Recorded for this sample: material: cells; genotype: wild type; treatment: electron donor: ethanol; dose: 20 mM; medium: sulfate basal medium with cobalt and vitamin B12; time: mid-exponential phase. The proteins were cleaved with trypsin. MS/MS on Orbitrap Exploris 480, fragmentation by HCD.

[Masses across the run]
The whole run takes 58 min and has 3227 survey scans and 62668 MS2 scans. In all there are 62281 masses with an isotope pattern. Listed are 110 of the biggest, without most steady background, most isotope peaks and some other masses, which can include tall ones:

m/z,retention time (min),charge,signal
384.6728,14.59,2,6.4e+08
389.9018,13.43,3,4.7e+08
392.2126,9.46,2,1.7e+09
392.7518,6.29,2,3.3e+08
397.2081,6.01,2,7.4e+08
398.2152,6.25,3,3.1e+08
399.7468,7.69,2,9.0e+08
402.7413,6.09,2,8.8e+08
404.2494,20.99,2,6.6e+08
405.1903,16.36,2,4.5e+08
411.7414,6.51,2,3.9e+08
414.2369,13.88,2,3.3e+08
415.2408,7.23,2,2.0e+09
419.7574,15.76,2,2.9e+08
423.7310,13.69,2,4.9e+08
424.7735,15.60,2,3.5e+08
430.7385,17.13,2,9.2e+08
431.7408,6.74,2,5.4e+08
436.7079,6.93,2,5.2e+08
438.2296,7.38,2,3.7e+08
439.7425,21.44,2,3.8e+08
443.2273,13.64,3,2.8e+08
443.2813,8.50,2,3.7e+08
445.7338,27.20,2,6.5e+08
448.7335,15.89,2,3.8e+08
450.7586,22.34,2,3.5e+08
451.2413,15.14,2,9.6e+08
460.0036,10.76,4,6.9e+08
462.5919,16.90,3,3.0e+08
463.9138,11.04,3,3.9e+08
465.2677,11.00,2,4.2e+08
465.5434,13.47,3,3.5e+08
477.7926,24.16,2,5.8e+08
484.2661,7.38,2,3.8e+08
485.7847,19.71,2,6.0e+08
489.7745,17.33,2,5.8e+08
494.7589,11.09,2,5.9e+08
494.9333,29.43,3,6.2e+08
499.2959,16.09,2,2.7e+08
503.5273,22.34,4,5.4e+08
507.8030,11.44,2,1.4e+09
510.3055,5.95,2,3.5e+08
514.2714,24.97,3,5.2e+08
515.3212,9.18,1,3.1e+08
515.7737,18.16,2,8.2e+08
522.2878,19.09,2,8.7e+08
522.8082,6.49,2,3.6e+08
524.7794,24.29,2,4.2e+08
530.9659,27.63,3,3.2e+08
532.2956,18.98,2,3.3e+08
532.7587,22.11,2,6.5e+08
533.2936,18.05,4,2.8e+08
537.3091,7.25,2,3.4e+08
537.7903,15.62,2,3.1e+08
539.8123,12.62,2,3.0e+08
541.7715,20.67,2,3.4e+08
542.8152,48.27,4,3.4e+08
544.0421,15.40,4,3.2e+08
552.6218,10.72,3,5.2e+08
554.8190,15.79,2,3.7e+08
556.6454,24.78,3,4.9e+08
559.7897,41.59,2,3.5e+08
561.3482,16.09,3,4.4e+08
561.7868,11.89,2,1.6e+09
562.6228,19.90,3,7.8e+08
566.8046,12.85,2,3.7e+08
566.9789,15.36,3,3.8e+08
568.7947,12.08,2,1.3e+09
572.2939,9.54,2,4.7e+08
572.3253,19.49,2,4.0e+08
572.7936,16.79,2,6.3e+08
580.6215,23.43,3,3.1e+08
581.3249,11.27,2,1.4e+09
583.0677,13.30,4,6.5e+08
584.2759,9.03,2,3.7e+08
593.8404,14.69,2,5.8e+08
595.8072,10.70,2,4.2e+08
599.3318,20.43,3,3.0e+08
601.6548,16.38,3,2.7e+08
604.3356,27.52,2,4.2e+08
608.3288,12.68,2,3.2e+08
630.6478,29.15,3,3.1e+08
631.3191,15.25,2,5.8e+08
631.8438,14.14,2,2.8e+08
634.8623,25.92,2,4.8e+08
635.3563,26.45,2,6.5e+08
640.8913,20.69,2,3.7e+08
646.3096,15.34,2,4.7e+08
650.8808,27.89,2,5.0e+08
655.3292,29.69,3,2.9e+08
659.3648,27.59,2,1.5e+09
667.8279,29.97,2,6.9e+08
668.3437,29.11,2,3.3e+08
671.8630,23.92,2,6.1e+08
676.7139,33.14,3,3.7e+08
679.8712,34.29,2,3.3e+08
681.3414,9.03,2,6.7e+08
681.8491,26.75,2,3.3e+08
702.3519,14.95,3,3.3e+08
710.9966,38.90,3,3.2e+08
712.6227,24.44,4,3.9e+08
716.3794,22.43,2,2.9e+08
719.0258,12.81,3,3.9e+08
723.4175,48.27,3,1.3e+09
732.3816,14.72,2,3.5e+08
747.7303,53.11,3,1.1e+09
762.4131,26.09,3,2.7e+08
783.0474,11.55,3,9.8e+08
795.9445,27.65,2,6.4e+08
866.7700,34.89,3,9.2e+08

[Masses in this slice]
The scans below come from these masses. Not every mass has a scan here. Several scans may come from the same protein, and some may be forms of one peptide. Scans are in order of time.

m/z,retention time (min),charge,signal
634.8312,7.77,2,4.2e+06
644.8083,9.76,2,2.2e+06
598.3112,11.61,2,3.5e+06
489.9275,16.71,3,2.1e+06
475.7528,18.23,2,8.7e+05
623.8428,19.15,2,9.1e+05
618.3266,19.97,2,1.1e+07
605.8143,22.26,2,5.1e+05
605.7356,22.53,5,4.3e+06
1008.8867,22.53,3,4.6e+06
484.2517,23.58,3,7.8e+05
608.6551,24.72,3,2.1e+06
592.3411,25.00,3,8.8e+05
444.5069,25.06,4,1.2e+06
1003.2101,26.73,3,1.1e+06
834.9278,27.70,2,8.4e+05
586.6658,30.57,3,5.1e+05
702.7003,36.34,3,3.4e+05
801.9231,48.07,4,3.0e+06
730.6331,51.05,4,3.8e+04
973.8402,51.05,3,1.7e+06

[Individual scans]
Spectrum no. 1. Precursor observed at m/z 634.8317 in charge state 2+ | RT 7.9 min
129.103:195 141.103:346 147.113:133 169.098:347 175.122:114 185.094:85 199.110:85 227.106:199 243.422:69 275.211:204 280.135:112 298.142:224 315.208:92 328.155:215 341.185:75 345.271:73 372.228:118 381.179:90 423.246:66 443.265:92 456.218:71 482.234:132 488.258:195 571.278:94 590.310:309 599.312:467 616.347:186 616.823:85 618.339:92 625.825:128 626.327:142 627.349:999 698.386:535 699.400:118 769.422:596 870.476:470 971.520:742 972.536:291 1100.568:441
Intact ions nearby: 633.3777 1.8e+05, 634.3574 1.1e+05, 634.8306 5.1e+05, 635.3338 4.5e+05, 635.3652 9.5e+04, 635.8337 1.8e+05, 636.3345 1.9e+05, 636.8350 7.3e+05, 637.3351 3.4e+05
Identified fragments:
mz,ion
129.103,y1-H2O
141.103,a2
147.113,y1
169.098,b2
185.094,internal PS
199.110,internal PE-CO
227.106,internal PE
280.135,b3-H2O
298.142,b3
315.208,y3
328.155,internal PET
341.185,y8-NH3²⁺
372.228,y4
381.179,b4-H2O
443.265,y5
482.234,b5-H2O
571.278,b6
590.310,y13-H2O²⁺
599.312,y13²⁺
625.825,precursor-H2O²⁺
626.327,precursor-NH3²⁺
627.349,y7
698.386,y8
769.422,y9
870.476,y10
971.520,y11
1100.568,y12
Peptide: APETTAAPSAGPAK (0.99)

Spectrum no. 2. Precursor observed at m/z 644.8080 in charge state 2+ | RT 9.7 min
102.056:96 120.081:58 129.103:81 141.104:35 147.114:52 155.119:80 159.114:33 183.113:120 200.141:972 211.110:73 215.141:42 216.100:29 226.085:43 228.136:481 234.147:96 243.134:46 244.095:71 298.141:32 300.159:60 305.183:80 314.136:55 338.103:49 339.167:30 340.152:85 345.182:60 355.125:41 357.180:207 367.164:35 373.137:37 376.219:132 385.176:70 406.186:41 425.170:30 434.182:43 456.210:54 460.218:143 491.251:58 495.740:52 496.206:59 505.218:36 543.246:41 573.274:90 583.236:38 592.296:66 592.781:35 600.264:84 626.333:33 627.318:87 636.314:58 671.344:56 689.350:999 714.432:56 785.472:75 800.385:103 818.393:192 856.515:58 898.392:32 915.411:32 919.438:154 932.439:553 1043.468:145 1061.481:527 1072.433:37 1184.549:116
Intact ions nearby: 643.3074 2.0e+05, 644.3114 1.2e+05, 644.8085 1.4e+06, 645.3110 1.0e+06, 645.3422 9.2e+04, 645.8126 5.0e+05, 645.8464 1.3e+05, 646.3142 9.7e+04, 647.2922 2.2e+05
Identified fragments:
mz,ion
102.056,immonium E
129.103,y1-H2O
147.114,y1
200.141,a2
211.110,b2-NH3
215.141,internal LE-CO
216.100,internal EN-CO
226.085,internal EN-H2O
228.136,b2
234.147,y2
243.134,internal LE
244.095,internal EN
305.183,y3
314.136,internal PTD
339.167,b3-H2O
340.152,b3-NH3
345.182,y7²⁺
355.125,internal ENE-H2O
357.180,b3
373.137,internal ENE
376.219,y4
385.176,internal PTDA
456.210,internal PTDAA
491.251,y5
543.246,internal PTDAAS
583.236,b5-NH3
592.296,y6
600.264,b5
671.344,y7-H2O
689.350,y7
800.385,y8-H2O
818.393,y8
915.411,y9-NH3
932.439,y9
1043.468,y10-H2O
1061.481,y10
Peptide: NLENEPTDAASK (0.99)

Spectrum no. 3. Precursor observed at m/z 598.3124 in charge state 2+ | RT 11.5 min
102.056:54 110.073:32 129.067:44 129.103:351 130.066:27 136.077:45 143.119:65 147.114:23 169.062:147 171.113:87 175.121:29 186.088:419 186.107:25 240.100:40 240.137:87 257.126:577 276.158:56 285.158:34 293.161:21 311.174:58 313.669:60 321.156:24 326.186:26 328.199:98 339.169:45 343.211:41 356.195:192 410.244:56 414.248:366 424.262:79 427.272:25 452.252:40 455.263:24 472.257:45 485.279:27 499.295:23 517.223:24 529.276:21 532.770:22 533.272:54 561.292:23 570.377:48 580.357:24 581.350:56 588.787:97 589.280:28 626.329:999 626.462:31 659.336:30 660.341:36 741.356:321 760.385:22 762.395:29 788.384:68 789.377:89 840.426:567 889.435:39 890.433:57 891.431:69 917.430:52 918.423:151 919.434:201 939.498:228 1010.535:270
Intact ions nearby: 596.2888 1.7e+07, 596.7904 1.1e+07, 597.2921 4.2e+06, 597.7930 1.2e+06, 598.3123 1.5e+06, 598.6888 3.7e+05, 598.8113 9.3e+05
Identified fragments:
mz,ion
143.119,internal AV-CO
169.062,b2-NH3
171.113,internal AV
175.121,y1
186.088,b2
240.100,b3-NH3
240.137,internal APA
257.126,b3
313.669,y6²⁺
326.186,y3-NH3
328.199,a4
339.169,b4-NH3
343.211,y3
356.195,b4
414.248,y4
427.272,a5
455.263,b5
529.276,y5
561.292,y11-NH3²⁺
626.329,y6
741.356,y7
840.426,y8
939.498,y9
1010.535,y10
Peptide: GQAVVDPDAPAR (0.99)

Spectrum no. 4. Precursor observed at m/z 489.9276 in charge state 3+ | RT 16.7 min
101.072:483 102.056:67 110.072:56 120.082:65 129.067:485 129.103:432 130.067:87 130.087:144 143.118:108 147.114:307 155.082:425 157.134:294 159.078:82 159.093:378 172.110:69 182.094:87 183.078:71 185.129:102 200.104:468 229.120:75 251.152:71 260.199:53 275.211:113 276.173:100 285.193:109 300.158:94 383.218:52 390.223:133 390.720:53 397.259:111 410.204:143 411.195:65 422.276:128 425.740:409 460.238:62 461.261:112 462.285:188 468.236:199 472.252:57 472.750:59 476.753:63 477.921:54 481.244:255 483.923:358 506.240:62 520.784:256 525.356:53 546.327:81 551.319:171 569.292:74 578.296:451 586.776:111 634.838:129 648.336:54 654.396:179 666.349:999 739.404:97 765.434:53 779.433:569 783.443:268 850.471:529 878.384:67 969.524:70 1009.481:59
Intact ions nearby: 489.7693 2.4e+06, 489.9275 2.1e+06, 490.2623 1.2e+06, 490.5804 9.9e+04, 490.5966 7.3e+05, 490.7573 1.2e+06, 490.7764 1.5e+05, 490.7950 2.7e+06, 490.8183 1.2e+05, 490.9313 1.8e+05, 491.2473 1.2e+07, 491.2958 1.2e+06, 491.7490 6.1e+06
Identified fragments:
mz,ion
101.072,a1
102.056,immonium E
110.072,immonium H
129.103,y1-H2O
130.087,y1-NH3
147.114,y1
157.134,internal AL-CO
159.093,immonium W
172.110,a2
182.094,b2-H2O
183.078,b2-NH3
185.129,internal AL
200.104,b2
229.120,internal LD
251.152,internal HL
260.199,y2
285.193,a3
300.158,internal ALD
383.218,y6-H2O²⁺
397.259,y3
410.204,b4-H2O
411.195,b4-NH3
476.753,y7-NH3²⁺
481.244,b5-H2O
483.923,precursor-H2O³⁺
520.784,y8²⁺
525.356,y4
569.292,y9-H2O²⁺
578.296,y9²⁺
634.838,y10²⁺
654.396,y5
765.434,y6-H2O
783.443,y6
969.524,y7
Peptide: QALDAWEEKHLK (0.99)

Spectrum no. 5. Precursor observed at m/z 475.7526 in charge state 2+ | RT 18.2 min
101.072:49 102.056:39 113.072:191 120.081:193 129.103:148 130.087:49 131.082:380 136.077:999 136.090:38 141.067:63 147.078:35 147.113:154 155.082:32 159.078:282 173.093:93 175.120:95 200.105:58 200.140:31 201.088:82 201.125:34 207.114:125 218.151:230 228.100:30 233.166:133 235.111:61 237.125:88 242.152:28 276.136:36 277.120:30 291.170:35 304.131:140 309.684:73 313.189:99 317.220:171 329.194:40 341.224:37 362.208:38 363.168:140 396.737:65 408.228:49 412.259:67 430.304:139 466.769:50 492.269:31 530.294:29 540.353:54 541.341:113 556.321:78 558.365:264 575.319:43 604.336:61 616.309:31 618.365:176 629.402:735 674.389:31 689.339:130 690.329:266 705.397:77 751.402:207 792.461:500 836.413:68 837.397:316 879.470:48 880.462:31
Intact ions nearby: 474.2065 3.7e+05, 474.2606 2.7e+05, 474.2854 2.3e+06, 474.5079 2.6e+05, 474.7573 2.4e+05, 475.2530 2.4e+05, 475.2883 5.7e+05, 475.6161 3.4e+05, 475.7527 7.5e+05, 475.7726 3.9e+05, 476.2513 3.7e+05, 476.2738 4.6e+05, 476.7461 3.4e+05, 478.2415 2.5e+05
Identified fragments:
mz,ion
120.081,immonium F
129.103,y1-H2O
130.087,y1-NH3
131.082,a2
141.067,b2-H2O
147.113,y1
159.078,b2
228.100,b3-H2O
309.684,y5²⁺
408.228,y3
618.365,y5
705.397,y6
879.470,y8
Peptide: ASSSPLNFK (0.99)

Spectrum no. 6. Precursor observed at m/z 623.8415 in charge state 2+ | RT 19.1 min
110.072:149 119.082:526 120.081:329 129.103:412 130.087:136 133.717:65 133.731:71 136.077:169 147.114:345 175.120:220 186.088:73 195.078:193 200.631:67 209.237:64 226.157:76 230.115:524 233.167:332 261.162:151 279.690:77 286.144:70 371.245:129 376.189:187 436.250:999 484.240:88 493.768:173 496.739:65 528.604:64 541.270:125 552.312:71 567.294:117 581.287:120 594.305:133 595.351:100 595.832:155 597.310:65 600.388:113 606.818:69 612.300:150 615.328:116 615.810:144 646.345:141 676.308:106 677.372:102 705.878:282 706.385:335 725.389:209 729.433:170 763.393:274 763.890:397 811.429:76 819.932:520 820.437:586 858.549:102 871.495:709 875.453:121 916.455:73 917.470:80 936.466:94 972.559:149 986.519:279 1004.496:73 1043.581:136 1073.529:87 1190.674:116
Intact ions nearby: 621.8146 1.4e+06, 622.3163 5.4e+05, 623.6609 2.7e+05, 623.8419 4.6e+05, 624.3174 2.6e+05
Identified fragments:
mz,ion
120.081,immonium F
129.103,y1-H2O
130.087,y1-NH3
147.114,y1
233.167,a2
261.162,b2
376.189,b3
436.250,y8²⁺
493.768,y9²⁺
567.294,y10²⁺
612.300,internal PKEADA
615.328,precursor-NH3²⁺
646.345,y6
871.495,y8
916.455,b8
986.519,y9
Peptide: LFDPKEADAIK (0.99)

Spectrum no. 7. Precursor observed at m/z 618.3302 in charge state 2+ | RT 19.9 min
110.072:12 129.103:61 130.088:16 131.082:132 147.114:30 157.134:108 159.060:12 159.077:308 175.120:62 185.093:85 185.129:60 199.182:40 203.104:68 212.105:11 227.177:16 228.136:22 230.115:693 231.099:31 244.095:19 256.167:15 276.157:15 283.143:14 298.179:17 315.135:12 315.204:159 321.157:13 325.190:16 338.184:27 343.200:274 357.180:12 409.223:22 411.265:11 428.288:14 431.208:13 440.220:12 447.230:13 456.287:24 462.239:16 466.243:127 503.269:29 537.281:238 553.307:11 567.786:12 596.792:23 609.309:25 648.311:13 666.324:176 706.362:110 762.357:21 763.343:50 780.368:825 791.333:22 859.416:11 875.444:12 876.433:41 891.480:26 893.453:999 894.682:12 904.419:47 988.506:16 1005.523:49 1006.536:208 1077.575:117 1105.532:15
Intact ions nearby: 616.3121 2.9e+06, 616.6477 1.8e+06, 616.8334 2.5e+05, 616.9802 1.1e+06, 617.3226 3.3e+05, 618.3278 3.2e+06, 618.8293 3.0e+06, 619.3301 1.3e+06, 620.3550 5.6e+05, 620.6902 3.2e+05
Identified fragments:
mz,ion
131.082,a2
157.134,internal AI-CO
159.077,b2
175.120,y1
185.129,internal AI
199.182,internal II-CO
212.105,b3-H2O
227.177,internal II
228.136,internal IN
230.115,b3
244.095,internal NE
256.167,internal AAI
315.135,internal NEA
315.204,a4
321.157,y2-NH3
325.190,b4-H2O
338.184,y2
343.200,b4
357.180,internal INE
409.223,y3
428.288,a5
447.230,y8²⁺
456.287,b5
466.243,y4
537.281,y5
553.307,b6-NH3
648.311,y6-H2O
666.324,y6
762.357,y7-H2O
763.343,y7-NH3
780.368,y7
875.444,y8-H2O
876.433,y8-NH3
893.453,y8
1006.536,y9
1077.575,y10
Peptide: SAAIINEAGAYR (0.90)
Likely interfering peptide: TENGKPFWEK, charge 2, m/z 618.31; its peaks: y1 147.114, b2 231.099, y2 276.157, y3 462.239, y4 609.309, y5 706.362, y7 891.480, y8 1005.523

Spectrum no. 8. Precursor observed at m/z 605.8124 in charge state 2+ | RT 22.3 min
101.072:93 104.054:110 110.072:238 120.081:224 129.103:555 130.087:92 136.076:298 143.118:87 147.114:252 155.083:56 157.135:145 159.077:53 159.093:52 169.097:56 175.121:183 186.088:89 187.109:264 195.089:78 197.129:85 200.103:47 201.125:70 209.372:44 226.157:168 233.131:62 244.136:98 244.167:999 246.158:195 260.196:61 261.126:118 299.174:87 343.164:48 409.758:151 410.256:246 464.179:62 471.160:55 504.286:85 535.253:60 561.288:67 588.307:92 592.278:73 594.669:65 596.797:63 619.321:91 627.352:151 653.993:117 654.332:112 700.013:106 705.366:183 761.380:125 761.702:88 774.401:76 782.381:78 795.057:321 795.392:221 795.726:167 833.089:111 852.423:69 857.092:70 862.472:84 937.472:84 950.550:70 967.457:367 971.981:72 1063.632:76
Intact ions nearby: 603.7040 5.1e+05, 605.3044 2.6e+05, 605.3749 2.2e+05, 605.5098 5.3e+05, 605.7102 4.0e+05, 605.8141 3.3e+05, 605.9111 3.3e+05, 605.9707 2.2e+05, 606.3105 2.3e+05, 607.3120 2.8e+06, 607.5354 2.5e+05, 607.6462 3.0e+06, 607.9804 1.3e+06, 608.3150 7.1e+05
Identified fragments:
mz,ion
120.081,immonium F
129.103,y1-H2O
130.087,y1-NH3
136.076,immonium Y
147.114,y1
186.088,b3
226.157,y2-H2O
244.167,y2
464.179,b5
504.286,internal DKLF
592.278,b6
705.366,b7
852.423,b8
862.472,y7
967.457,b9
Peptide: GGAYDKLFDPK (0.99)

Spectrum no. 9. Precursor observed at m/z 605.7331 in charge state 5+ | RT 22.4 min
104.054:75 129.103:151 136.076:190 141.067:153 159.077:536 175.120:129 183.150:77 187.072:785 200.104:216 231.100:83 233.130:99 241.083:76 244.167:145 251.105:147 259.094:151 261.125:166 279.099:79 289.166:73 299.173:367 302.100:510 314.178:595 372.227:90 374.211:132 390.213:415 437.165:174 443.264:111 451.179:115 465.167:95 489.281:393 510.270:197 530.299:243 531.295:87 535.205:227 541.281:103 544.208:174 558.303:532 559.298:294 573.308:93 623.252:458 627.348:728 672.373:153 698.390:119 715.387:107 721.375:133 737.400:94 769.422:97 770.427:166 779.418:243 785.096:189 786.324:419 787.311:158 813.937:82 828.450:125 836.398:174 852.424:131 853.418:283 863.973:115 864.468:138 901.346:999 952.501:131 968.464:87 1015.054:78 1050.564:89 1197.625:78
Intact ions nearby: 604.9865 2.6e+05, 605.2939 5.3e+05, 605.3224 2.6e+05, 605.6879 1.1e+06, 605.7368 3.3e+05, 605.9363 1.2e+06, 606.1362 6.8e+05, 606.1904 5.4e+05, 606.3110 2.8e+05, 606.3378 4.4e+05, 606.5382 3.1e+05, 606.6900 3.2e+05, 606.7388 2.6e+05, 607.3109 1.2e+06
Compared with scan 1, the neutral mass is about 1755.98 Da heavier. Shared peaks include scan 1's y4, y5, y7 and y8.
Identified fragments:
mz,ion
129.103,y1-H2O
136.076,immonium Y
200.104,b2
299.173,b3
314.178,y7²⁺
372.227,y4
374.211,internal PYL
443.264,y5
530.299,y6
531.295,a5
541.281,b5-H2O
559.298,b5
627.348,y7
672.373,b6
698.390,y8
769.422,b7
785.096,y24³⁺
1197.625,y13
Peptide: QAVPYLPLEAVRPGHKAPETTAAPSAGPAK (0.90)

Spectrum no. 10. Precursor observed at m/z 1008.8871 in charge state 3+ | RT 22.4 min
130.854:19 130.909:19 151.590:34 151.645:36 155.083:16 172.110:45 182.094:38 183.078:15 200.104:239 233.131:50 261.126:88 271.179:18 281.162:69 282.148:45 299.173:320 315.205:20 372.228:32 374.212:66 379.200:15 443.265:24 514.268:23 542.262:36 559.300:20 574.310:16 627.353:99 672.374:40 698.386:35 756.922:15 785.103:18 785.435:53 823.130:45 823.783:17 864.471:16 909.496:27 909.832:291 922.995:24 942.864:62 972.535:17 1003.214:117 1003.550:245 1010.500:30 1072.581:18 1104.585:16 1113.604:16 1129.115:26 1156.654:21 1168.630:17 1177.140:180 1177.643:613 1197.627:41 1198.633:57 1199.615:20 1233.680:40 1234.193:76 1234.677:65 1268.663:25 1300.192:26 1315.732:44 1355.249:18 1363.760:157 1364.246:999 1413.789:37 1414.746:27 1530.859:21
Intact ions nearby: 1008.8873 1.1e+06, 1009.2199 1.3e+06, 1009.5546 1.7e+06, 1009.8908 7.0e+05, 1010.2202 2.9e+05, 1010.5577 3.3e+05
The same neutral mass as scan 9, in a different charge state and at about the same time. Recurring here: scan 9's b3, b5, b6, y4, y5, y7, y8 and y13.
Identified fragments:
mz,ion
172.110,a2
182.094,b2-H2O
183.078,b2-NH3
200.104,b2
271.179,a3
281.162,b3-H2O
282.148,b3-NH3
299.173,b3
315.205,y3
372.228,y4
374.212,internal PYL
379.200,b4-NH3
443.265,y5
542.262,b5-NH3
559.300,b5
627.353,y7
672.374,b6
698.386,y8
909.496,y27³⁺
1003.214,precursor-NH3³⁺
1003.550,precursor-NH3³⁺ isotope
1168.630,y24-NH3²⁺
1177.140,y24²⁺
1197.627,y13
1198.633,y13 isotope
1233.680,y25²⁺
1268.663,y14
1355.249,y27-NH3²⁺
1363.760,y27²⁺
Peptide: QAVPYLPLEAVRPGHKAPETTAAPSAGPAK (0.90)

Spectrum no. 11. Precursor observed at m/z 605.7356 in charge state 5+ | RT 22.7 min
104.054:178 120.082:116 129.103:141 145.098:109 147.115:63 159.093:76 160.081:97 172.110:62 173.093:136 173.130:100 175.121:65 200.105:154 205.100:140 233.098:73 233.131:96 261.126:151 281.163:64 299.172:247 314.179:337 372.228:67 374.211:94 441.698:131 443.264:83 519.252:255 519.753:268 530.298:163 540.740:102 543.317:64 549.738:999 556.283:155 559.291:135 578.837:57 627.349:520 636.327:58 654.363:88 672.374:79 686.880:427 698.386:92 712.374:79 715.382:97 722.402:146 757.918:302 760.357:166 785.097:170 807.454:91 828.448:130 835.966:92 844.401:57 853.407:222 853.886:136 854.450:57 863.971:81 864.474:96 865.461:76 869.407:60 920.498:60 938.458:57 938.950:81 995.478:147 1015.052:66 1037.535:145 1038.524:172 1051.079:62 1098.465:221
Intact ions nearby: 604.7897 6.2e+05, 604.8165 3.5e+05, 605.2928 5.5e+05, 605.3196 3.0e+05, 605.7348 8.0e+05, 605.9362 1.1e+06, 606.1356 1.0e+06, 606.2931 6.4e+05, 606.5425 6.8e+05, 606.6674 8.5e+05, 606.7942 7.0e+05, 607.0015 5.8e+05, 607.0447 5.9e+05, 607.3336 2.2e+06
Same neutral mass as scan 10, in a different charge state and at about the same time. The peaks in common include scan 10's b2, b3, b5, b6, y4, y5, y7 and y8.
Identified fragments:
mz,ion
129.103,y1-H2O
147.115,y1
172.110,a2
200.105,b2
281.163,b3-H2O
299.172,b3
314.179,y7²⁺
372.228,y4
374.211,internal PYL
443.264,y5
530.298,y6
559.291,b5
627.349,y7
654.363,b6-H2O
672.374,b6
698.386,y8
785.097,y24³⁺
Peptide: QAVPYLPLEAVRPGHKAPETTAAPSAGPAK (0.90)

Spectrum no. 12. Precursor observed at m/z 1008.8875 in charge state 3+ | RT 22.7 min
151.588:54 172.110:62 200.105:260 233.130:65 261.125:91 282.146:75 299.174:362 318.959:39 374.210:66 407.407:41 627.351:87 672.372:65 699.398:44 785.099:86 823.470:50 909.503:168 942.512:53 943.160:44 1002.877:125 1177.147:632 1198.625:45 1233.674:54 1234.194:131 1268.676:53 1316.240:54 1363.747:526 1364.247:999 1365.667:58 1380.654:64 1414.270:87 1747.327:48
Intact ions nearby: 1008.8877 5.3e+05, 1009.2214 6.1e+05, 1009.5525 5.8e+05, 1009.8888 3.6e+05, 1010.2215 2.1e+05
Same neutral mass as scan 11, in a different charge state and at about the same time. Recurring here: scan 11's b2, b3, b6 and y7.
Identified fragments:
mz,ion
172.110,a2
200.105,b2
233.130,internal PY-CO
261.125,internal PY
282.146,b3-NH3
299.174,b3
374.210,internal PYL
627.351,y7
672.372,b6
909.503,y27³⁺
1002.877,precursor-H2O³⁺
1177.147,y24²⁺
1363.747,y27²⁺
1364.247,y27²⁺ isotope
Peptide: QAVPYLPLEAVRPGHKAPETTAAPSAGPAK (0.60)

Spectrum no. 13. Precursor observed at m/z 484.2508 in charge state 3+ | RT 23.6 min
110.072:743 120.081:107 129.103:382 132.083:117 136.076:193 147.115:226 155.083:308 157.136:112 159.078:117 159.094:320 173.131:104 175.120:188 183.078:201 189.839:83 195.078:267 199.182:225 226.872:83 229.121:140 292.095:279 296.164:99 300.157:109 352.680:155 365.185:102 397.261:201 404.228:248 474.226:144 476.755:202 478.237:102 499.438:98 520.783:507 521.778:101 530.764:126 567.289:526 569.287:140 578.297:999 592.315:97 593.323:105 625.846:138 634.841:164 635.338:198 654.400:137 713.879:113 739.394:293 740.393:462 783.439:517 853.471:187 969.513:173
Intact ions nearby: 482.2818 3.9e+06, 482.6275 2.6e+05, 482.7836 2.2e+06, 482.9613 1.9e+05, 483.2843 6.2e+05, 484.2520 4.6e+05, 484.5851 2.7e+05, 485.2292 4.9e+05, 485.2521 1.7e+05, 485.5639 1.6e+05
Against scan 4, the neutral mass is about 17.03 Da lighter. Shared peaks include that scan's y1, y3, y5, y6, y7, y8²⁺, y9²⁺ and y10²⁺. Shifted by that mass: scan 4's b2 to 183.078.
Identified fragments:
mz,ion
110.072,immonium H
129.103,y1-H2O
147.115,y1
155.083,a2
159.094,immonium W
183.078,b2
229.121,internal LD
296.164,b3
300.157,internal ALD
397.261,y3
476.755,y7-NH3²⁺
520.783,y8²⁺
569.287,y9-H2O²⁺
578.297,y9²⁺
625.846,y10-H2O²⁺
634.841,y10²⁺
635.338,y10²⁺ isotope
654.400,y5
783.439,y6
969.513,y7
Peptide: [Gln->pyro-Glu]-QALDAWEEKHLK (0.99)

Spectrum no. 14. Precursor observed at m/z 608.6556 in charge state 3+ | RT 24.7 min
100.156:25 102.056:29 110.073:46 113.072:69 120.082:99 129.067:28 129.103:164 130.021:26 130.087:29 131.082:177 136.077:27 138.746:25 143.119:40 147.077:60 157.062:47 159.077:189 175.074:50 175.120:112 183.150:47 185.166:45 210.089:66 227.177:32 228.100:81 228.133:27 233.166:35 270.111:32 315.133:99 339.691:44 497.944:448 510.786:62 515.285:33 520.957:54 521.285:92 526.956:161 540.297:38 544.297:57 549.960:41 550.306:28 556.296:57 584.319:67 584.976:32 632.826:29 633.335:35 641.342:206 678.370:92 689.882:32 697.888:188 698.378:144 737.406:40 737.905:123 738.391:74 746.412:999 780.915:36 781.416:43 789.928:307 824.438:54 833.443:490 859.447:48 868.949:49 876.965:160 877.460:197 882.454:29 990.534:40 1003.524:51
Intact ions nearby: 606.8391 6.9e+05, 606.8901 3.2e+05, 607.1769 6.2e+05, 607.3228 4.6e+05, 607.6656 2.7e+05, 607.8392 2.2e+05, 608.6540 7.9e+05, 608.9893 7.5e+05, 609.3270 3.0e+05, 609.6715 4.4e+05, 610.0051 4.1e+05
Identified fragments:
mz,ion
102.056,immonium E
120.082,immonium F
131.082,a2
147.077,internal SS-CO
157.062,internal SS-H2O
159.077,b2
175.074,internal SS
175.120,y1
228.100,b3-H2O
315.133,b4-H2O
339.691,y5²⁺
510.786,y8²⁺
526.956,y13³⁺
584.319,y9²⁺
584.976,y15³⁺
632.826,y10-NH3²⁺
641.342,y10²⁺
678.370,y5
697.888,y11²⁺
737.406,y12-H2O²⁺
737.905,y12-NH3²⁺
746.412,y12²⁺
780.915,y13-H2O²⁺
781.416,y13-NH3²⁺
789.928,y13²⁺
824.438,y14-H2O²⁺
833.443,y14²⁺
876.965,y15²⁺
877.460,y15²⁺ isotope
Peptide: ASSSPLNFKVDEAFRR (0.99)

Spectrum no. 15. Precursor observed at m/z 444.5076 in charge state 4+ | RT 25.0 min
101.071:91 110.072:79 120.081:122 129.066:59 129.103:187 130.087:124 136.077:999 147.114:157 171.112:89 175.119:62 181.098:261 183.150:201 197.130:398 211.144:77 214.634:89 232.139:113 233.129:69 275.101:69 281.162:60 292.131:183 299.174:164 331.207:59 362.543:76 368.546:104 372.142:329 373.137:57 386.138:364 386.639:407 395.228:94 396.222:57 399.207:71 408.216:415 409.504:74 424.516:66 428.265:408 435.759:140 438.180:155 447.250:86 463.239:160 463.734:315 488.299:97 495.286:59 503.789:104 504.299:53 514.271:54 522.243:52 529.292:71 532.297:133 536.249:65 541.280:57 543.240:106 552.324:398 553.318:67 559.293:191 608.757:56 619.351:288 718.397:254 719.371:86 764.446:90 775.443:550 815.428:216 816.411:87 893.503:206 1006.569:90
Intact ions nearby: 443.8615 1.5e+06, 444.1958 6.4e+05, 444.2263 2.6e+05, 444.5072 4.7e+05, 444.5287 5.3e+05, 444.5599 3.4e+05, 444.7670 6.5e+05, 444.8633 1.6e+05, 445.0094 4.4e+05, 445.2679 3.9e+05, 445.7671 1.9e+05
Relative to scan 9, this peptide measures about 1249.63 Da lighter. The peaks in common include that scan's b3 and b5. Moved by the same mass, divided by the ion's charge: scan 9's y24³⁺ to 368.546 (y10³⁺ here).
Identified fragments:
mz,ion
101.071,a1
110.072,immonium H
129.103,y1-H2O
130.087,y1-NH3
136.077,immonium Y
147.114,y1
281.162,b3-H2O
299.174,b3
368.546,y10³⁺
396.222,b4
447.250,y8²⁺
495.286,y9-NH3²⁺
503.789,y9²⁺
541.280,b5-H2O
552.324,y10²⁺
559.293,b5
764.446,y7
893.503,y8
1006.569,y9
Peptide: QAVPYLPLEAVRPGHK (0.99)

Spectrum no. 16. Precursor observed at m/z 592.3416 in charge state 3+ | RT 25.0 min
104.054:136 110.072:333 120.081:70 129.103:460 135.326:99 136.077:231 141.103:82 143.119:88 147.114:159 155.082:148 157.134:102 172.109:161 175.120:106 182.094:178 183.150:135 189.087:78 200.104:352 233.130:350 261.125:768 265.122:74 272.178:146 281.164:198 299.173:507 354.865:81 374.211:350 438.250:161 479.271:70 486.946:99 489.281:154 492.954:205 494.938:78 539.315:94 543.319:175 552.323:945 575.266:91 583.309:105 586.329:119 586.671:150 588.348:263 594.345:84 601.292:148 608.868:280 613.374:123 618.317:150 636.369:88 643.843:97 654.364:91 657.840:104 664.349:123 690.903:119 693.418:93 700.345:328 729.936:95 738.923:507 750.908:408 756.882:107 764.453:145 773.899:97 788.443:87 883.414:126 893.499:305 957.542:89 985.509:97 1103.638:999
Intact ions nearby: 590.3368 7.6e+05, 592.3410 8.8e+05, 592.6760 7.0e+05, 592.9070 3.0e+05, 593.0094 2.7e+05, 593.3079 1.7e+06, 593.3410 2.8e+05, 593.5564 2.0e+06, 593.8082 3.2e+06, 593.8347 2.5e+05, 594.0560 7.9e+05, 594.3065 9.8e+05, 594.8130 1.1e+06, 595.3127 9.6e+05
The same neutral mass as scan 15, in a different charge state and at about the same time. The peaks in common include scan 15's b3, y1, y7, y8 and y10²⁺.
Identified fragments:
mz,ion
110.072,immonium H
129.103,y1-H2O
136.077,immonium Y
147.114,y1
155.082,internal PG
172.109,a2
182.094,b2-H2O
200.104,b2
233.130,internal PY-CO
261.125,internal PY
281.164,b3-H2O
299.173,b3
374.211,internal PYL
438.250,y4
492.954,y13³⁺
543.319,y10-H2O²⁺
552.323,y10²⁺
586.329,precursor-H2O³⁺
586.671,precursor-NH3³⁺
594.345,y5
608.868,y11²⁺
654.364,b6-H2O
693.418,y6
738.923,y13²⁺
764.453,y7
893.499,y8
1103.638,y10
Peptide: QAVPYLPLEAVRPGHK (0.99)

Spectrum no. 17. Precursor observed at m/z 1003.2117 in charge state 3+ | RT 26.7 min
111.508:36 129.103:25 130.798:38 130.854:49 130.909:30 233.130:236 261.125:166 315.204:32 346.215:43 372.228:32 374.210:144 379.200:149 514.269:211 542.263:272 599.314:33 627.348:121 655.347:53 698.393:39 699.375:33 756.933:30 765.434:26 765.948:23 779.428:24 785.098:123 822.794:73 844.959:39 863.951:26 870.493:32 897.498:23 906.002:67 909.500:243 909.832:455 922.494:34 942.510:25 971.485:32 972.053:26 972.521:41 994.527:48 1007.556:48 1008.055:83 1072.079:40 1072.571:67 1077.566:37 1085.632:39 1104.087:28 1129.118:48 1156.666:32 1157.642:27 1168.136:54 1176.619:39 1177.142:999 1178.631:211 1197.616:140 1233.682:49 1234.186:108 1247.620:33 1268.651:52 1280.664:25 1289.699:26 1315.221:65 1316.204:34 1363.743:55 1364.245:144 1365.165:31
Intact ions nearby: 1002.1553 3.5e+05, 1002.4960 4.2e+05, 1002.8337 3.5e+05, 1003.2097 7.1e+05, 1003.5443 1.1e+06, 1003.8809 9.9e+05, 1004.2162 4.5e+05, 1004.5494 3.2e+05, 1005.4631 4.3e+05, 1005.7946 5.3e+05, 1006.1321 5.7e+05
Against scan 9, the neutral mass is about 17.02 Da lighter. Shared peaks include that scan's y4, y7, y8 and y13. Shifted by that mass: that scan's b6 to 655.347.
Identified fragments:
mz,ion
129.103,y1-H2O
233.130,internal PY-CO
261.125,internal PY
315.204,y3
372.228,y4
374.210,internal PYL
379.200,b4
514.269,a5
542.263,b5
599.314,y13²⁺
627.348,y7
655.347,b6
698.393,y8
870.493,b16²⁺
897.498,b17-NH3²⁺
906.002,b17²⁺
909.500,y27³⁺
909.832,y27³⁺ isotope
922.494,y19²⁺
994.527,b9
1007.556,y21²⁺
1008.055,y21²⁺ isotope
1072.079,y22²⁺
1168.136,y24-H2O²⁺
1177.142,y24²⁺
1197.616,y13
1233.682,y25²⁺
1234.186,y25²⁺ isotope
1268.651,y14
1315.221,y26²⁺
1363.743,y27²⁺
1364.245,y27²⁺ isotope
Peptide: [Gln->pyro-Glu]-QAVPYLPLEAVRPGHKAPETTAAPSAGPAK (0.90)

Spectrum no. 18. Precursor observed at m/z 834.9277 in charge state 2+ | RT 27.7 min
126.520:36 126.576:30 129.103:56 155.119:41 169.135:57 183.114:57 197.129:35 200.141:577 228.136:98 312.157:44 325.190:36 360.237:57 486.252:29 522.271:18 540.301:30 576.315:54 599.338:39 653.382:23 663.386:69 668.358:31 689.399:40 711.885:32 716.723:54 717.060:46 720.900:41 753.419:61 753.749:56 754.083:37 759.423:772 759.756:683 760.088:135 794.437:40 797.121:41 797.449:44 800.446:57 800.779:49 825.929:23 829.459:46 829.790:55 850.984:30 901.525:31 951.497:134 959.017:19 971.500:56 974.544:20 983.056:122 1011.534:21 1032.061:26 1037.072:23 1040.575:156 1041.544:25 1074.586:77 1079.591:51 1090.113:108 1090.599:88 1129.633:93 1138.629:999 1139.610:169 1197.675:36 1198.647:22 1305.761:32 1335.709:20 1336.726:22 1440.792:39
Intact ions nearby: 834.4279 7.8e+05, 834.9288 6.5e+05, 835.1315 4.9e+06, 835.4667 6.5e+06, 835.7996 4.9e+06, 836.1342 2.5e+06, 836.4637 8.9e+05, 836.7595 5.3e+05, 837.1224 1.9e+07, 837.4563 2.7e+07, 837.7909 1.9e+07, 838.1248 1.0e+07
Identified fragments:
mz,ion
522.271,y4
668.358,y11²⁺
711.885,y12²⁺
825.929,precursor-NH3²⁺
1011.534,y8
1335.709,y11
Peptide: ASSSPLNFKVDEAFR selected as M+1 (0.30)

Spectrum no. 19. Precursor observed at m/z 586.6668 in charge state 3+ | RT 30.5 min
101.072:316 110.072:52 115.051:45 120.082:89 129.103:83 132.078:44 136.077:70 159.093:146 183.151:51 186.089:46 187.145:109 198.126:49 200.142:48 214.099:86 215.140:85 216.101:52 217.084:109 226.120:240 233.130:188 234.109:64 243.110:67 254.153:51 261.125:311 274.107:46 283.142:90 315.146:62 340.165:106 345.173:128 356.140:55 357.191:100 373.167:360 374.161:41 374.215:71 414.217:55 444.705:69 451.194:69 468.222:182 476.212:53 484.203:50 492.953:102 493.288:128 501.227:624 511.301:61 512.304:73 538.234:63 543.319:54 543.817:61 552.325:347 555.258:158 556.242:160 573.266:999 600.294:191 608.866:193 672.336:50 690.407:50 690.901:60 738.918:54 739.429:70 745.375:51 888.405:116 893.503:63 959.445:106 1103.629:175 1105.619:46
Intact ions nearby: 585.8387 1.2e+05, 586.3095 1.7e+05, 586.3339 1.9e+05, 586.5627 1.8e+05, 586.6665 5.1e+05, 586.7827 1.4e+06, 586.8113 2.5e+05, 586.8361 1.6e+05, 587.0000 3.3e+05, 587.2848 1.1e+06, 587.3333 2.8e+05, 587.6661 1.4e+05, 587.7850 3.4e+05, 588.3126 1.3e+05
Compared with scan 16, this peptide measures about 17.02 Da lighter. Recurring here: scan 16's y8, y10, y10²⁺, y11²⁺, y13²⁺ and y13³⁺.
Identified fragments:
mz,ion
101.072,immonium Q
110.072,immonium H
129.103,y1-H2O
136.077,immonium Y
254.153,a3
374.215,y7-NH3²⁺
492.953,y13³⁺
493.288,y13³⁺ isotope
543.319,y10-H2O²⁺
543.817,y10-NH3²⁺
552.325,y10²⁺
608.866,y11²⁺
690.407,y12²⁺
738.918,y13²⁺
893.503,y8
1103.629,y10
Peptide: [Gln->pyro-Glu]-QAVPYLPLEAVRPGHK (0.90)
Likely interfering peptide: WWQVPQGGQS, charge 2, m/z 586.78; its peaks: y2 234.109, b2 373.167, y5 476.212, b3 501.227, y6 573.266, b4 600.294, y7 672.336

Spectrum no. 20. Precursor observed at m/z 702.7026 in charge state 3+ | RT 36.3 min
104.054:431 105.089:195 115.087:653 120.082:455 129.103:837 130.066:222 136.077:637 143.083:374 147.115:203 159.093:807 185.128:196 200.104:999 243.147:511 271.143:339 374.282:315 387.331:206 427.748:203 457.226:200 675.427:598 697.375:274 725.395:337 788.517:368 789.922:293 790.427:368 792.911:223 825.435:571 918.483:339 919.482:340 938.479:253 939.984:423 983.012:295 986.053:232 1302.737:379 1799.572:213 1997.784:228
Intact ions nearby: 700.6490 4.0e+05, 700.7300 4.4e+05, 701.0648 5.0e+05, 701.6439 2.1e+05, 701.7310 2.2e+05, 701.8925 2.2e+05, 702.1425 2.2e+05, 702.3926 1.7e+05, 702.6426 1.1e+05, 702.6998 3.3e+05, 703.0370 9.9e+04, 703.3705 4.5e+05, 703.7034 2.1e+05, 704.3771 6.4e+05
Identified fragments:
mz,ion
104.054,immonium M
115.087,a2
120.082,immonium F
129.103,y1-H2O
143.083,b2
147.115,y1
159.093,immonium W
200.104,b3
243.147,a4
271.143,b4
374.282,y3
457.226,b5
675.427,y6
725.395,y13²⁺
788.517,y7
789.922,y14²⁺
790.427,y14²⁺ isotope
825.435,y15²⁺
918.483,y16²⁺
1302.737,y12
Peptide: AAGAWAEFDGQDVLMAVKVK (0.99)

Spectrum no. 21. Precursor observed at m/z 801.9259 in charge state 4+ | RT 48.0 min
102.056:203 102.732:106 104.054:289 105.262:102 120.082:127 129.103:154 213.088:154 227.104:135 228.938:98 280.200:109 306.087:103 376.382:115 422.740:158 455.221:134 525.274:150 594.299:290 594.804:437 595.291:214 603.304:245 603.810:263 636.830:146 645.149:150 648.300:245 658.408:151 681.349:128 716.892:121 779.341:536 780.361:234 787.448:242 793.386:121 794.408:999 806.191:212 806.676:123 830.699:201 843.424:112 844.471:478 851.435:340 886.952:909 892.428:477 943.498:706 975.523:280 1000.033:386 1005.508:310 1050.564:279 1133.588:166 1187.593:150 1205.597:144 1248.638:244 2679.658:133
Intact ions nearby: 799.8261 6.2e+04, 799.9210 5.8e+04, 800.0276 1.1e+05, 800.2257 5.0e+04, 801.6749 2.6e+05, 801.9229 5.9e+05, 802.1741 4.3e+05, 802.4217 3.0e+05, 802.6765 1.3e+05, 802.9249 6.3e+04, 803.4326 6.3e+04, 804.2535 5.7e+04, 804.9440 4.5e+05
Identified fragments:
mz,ion
102.056,immonium E
104.054,immonium M
120.082,immonium F
227.104,internal PE
422.740,b7²⁺
594.299,b10-H2O²⁺
594.804,b10-NH3²⁺
603.304,b10²⁺
603.810,b10²⁺ isotope
648.300,y6
658.408,b5
681.349,y12²⁺
779.341,y7
787.448,b6
794.408,y14²⁺
844.471,b7
851.435,y15²⁺
886.952,y16²⁺
892.428,y8
943.498,y17²⁺
975.523,b8
1000.033,y18²⁺
1005.508,y9
1050.564,y19²⁺
1133.588,y10
1187.593,b10-H2O
1205.597,b10
1248.638,y11
Peptide: QRLFIEGMETLLANPELDKLIMSDEAAR selected as M+1 (0.98)

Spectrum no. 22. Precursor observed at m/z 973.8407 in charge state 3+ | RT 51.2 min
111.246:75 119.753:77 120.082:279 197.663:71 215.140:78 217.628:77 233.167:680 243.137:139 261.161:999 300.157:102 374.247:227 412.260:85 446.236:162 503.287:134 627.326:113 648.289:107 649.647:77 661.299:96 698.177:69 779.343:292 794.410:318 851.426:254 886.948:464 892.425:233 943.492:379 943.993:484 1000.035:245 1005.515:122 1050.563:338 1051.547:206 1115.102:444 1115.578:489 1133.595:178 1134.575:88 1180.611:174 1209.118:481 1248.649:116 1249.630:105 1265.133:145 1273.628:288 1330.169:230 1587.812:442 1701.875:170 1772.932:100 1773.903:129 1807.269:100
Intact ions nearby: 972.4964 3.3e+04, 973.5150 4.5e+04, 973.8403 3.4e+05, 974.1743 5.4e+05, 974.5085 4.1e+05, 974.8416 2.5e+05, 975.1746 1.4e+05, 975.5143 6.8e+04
Identified fragments:
mz,ion
120.082,immonium F
215.140,internal TL
233.167,a2
243.137,internal IE
261.161,b2
300.157,internal IEG
374.247,b3
412.260,internal LLAN
446.236,y4
503.287,b4
648.289,y6
779.343,y7
794.410,y14²⁺
851.426,y15²⁺
886.948,y16²⁺
892.425,y8
943.492,y17²⁺
943.993,y17²⁺ isotope
1000.035,y18²⁺
1005.515,y9
1050.563,y19²⁺
1115.102,y20²⁺
1115.578,y10-H2O
1133.595,y10
1180.611,y21²⁺
1209.118,y22²⁺
1248.649,y11
1265.133,y23-NH3²⁺
1273.628,y23²⁺
1330.169,y24²⁺
1587.812,y14
1701.875,y15
Peptide: LFIEGMETLLANPELDKLIMSDEAAR (0.99)

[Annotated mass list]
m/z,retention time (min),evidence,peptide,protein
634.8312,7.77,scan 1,APETTAAPSAGPAK,hflK
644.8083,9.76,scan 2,NLENEPTDAASK,Chromosome partitioning protein ParB (A0A4P6HGQ4)
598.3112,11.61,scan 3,GQAVVDPDAPAR,Chromosome partitioning protein ParB (A0A4P6HGQ4)
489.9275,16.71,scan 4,QALDAWEEKHLK,Chromosome partitioning protein ParB (A0A4P6HGQ4)
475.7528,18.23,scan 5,ASSSPLNFK,Chromosome partitioning protein ParB (A0A4P6HGQ4)
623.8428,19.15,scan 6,LFDPKEADAIK,Magnetosome protein MamS/MamX domain-containing protein (A0A4P6HKQ1)
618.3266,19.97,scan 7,SAAIINEAGAYR,hflK
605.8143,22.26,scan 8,GGAYDKLFDPK,Magnetosome protein MamS/MamX domain-containing protein (A0A4P6HKQ1)
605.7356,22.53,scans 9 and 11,QAVPYLPLEAVRPGHKAPETTAAPSAGPAK,hflK
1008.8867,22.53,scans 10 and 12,QAVPYLPLEAVRPGHKAPETTAAPSAGPAK,hflK
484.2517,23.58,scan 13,[Gln->pyro-Glu]-QALDAWEEKHLK,Chromosome partitioning protein ParB (A0A4P6HGQ4)
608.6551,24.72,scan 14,ASSSPLNFKVDEAFRR,Chromosome partitioning protein ParB (A0A4P6HGQ4)
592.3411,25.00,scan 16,QAVPYLPLEAVRPGHK,hflK
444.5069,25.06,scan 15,QAVPYLPLEAVRPGHK,hflK
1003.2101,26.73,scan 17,[Gln->pyro-Glu]-QAVPYLPLEAVRPGHKAPETTAAPSAGPAK,hflK
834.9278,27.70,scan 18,ASSSPLNFKVDEAFR selected as M+1 (only a guess),"Chromosome partitioning protein ParB (A0A4P6HGQ4), if the peptide is right"
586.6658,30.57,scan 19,[Gln->pyro-Glu]-QAVPYLPLEAVRPGHK,hflK
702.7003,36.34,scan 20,AAGAWAEFDGQDVLMAVKVK,Magnetosome protein MamS/MamX domain-containing protein (A0A4P6HKQ1)
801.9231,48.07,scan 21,QRLFIEGMETLLANPELDKLIMSDEAAR selected as M+1,hflK
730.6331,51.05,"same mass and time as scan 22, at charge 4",LFIEGMETLLANPELDKLIMSDEAAR,hflK
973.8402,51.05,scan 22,LFIEGMETLLANPELDKLIMSDEAAR,hflK

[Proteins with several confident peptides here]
- Scans 1, 7, 9, 10, 11, 15, 16, 17, 19, 21 and 22: 6 peptides of Protein HflK (hflK, A0A4P6HPJ5, Solidesulfovibrio carbinolicus). These scans cover residues 266-277 and 307-364 of its 370 residues. Scan 12 may belong here too.
- Scans 2, 3, 4, 5, 13 and 14: 5 peptides of Chromosome partitioning protein ParB (C3Y92_02315, A0A4P6HGQ4, Solidesulfovibrio carbinolicus). These scans cover residues 19-58 and 77-88 of its 88 residues. Scan 18 may belong here too.
- Scans 6, 8 and 20: 3 peptides of Magnetosome protein MamS/MamX domain-containing protein (C3Y92_09930, A0A4P6HKQ1, Solidesulfovibrio carbinolicus). These scans cover residues 35-51 and 108-127 of its 163 residues.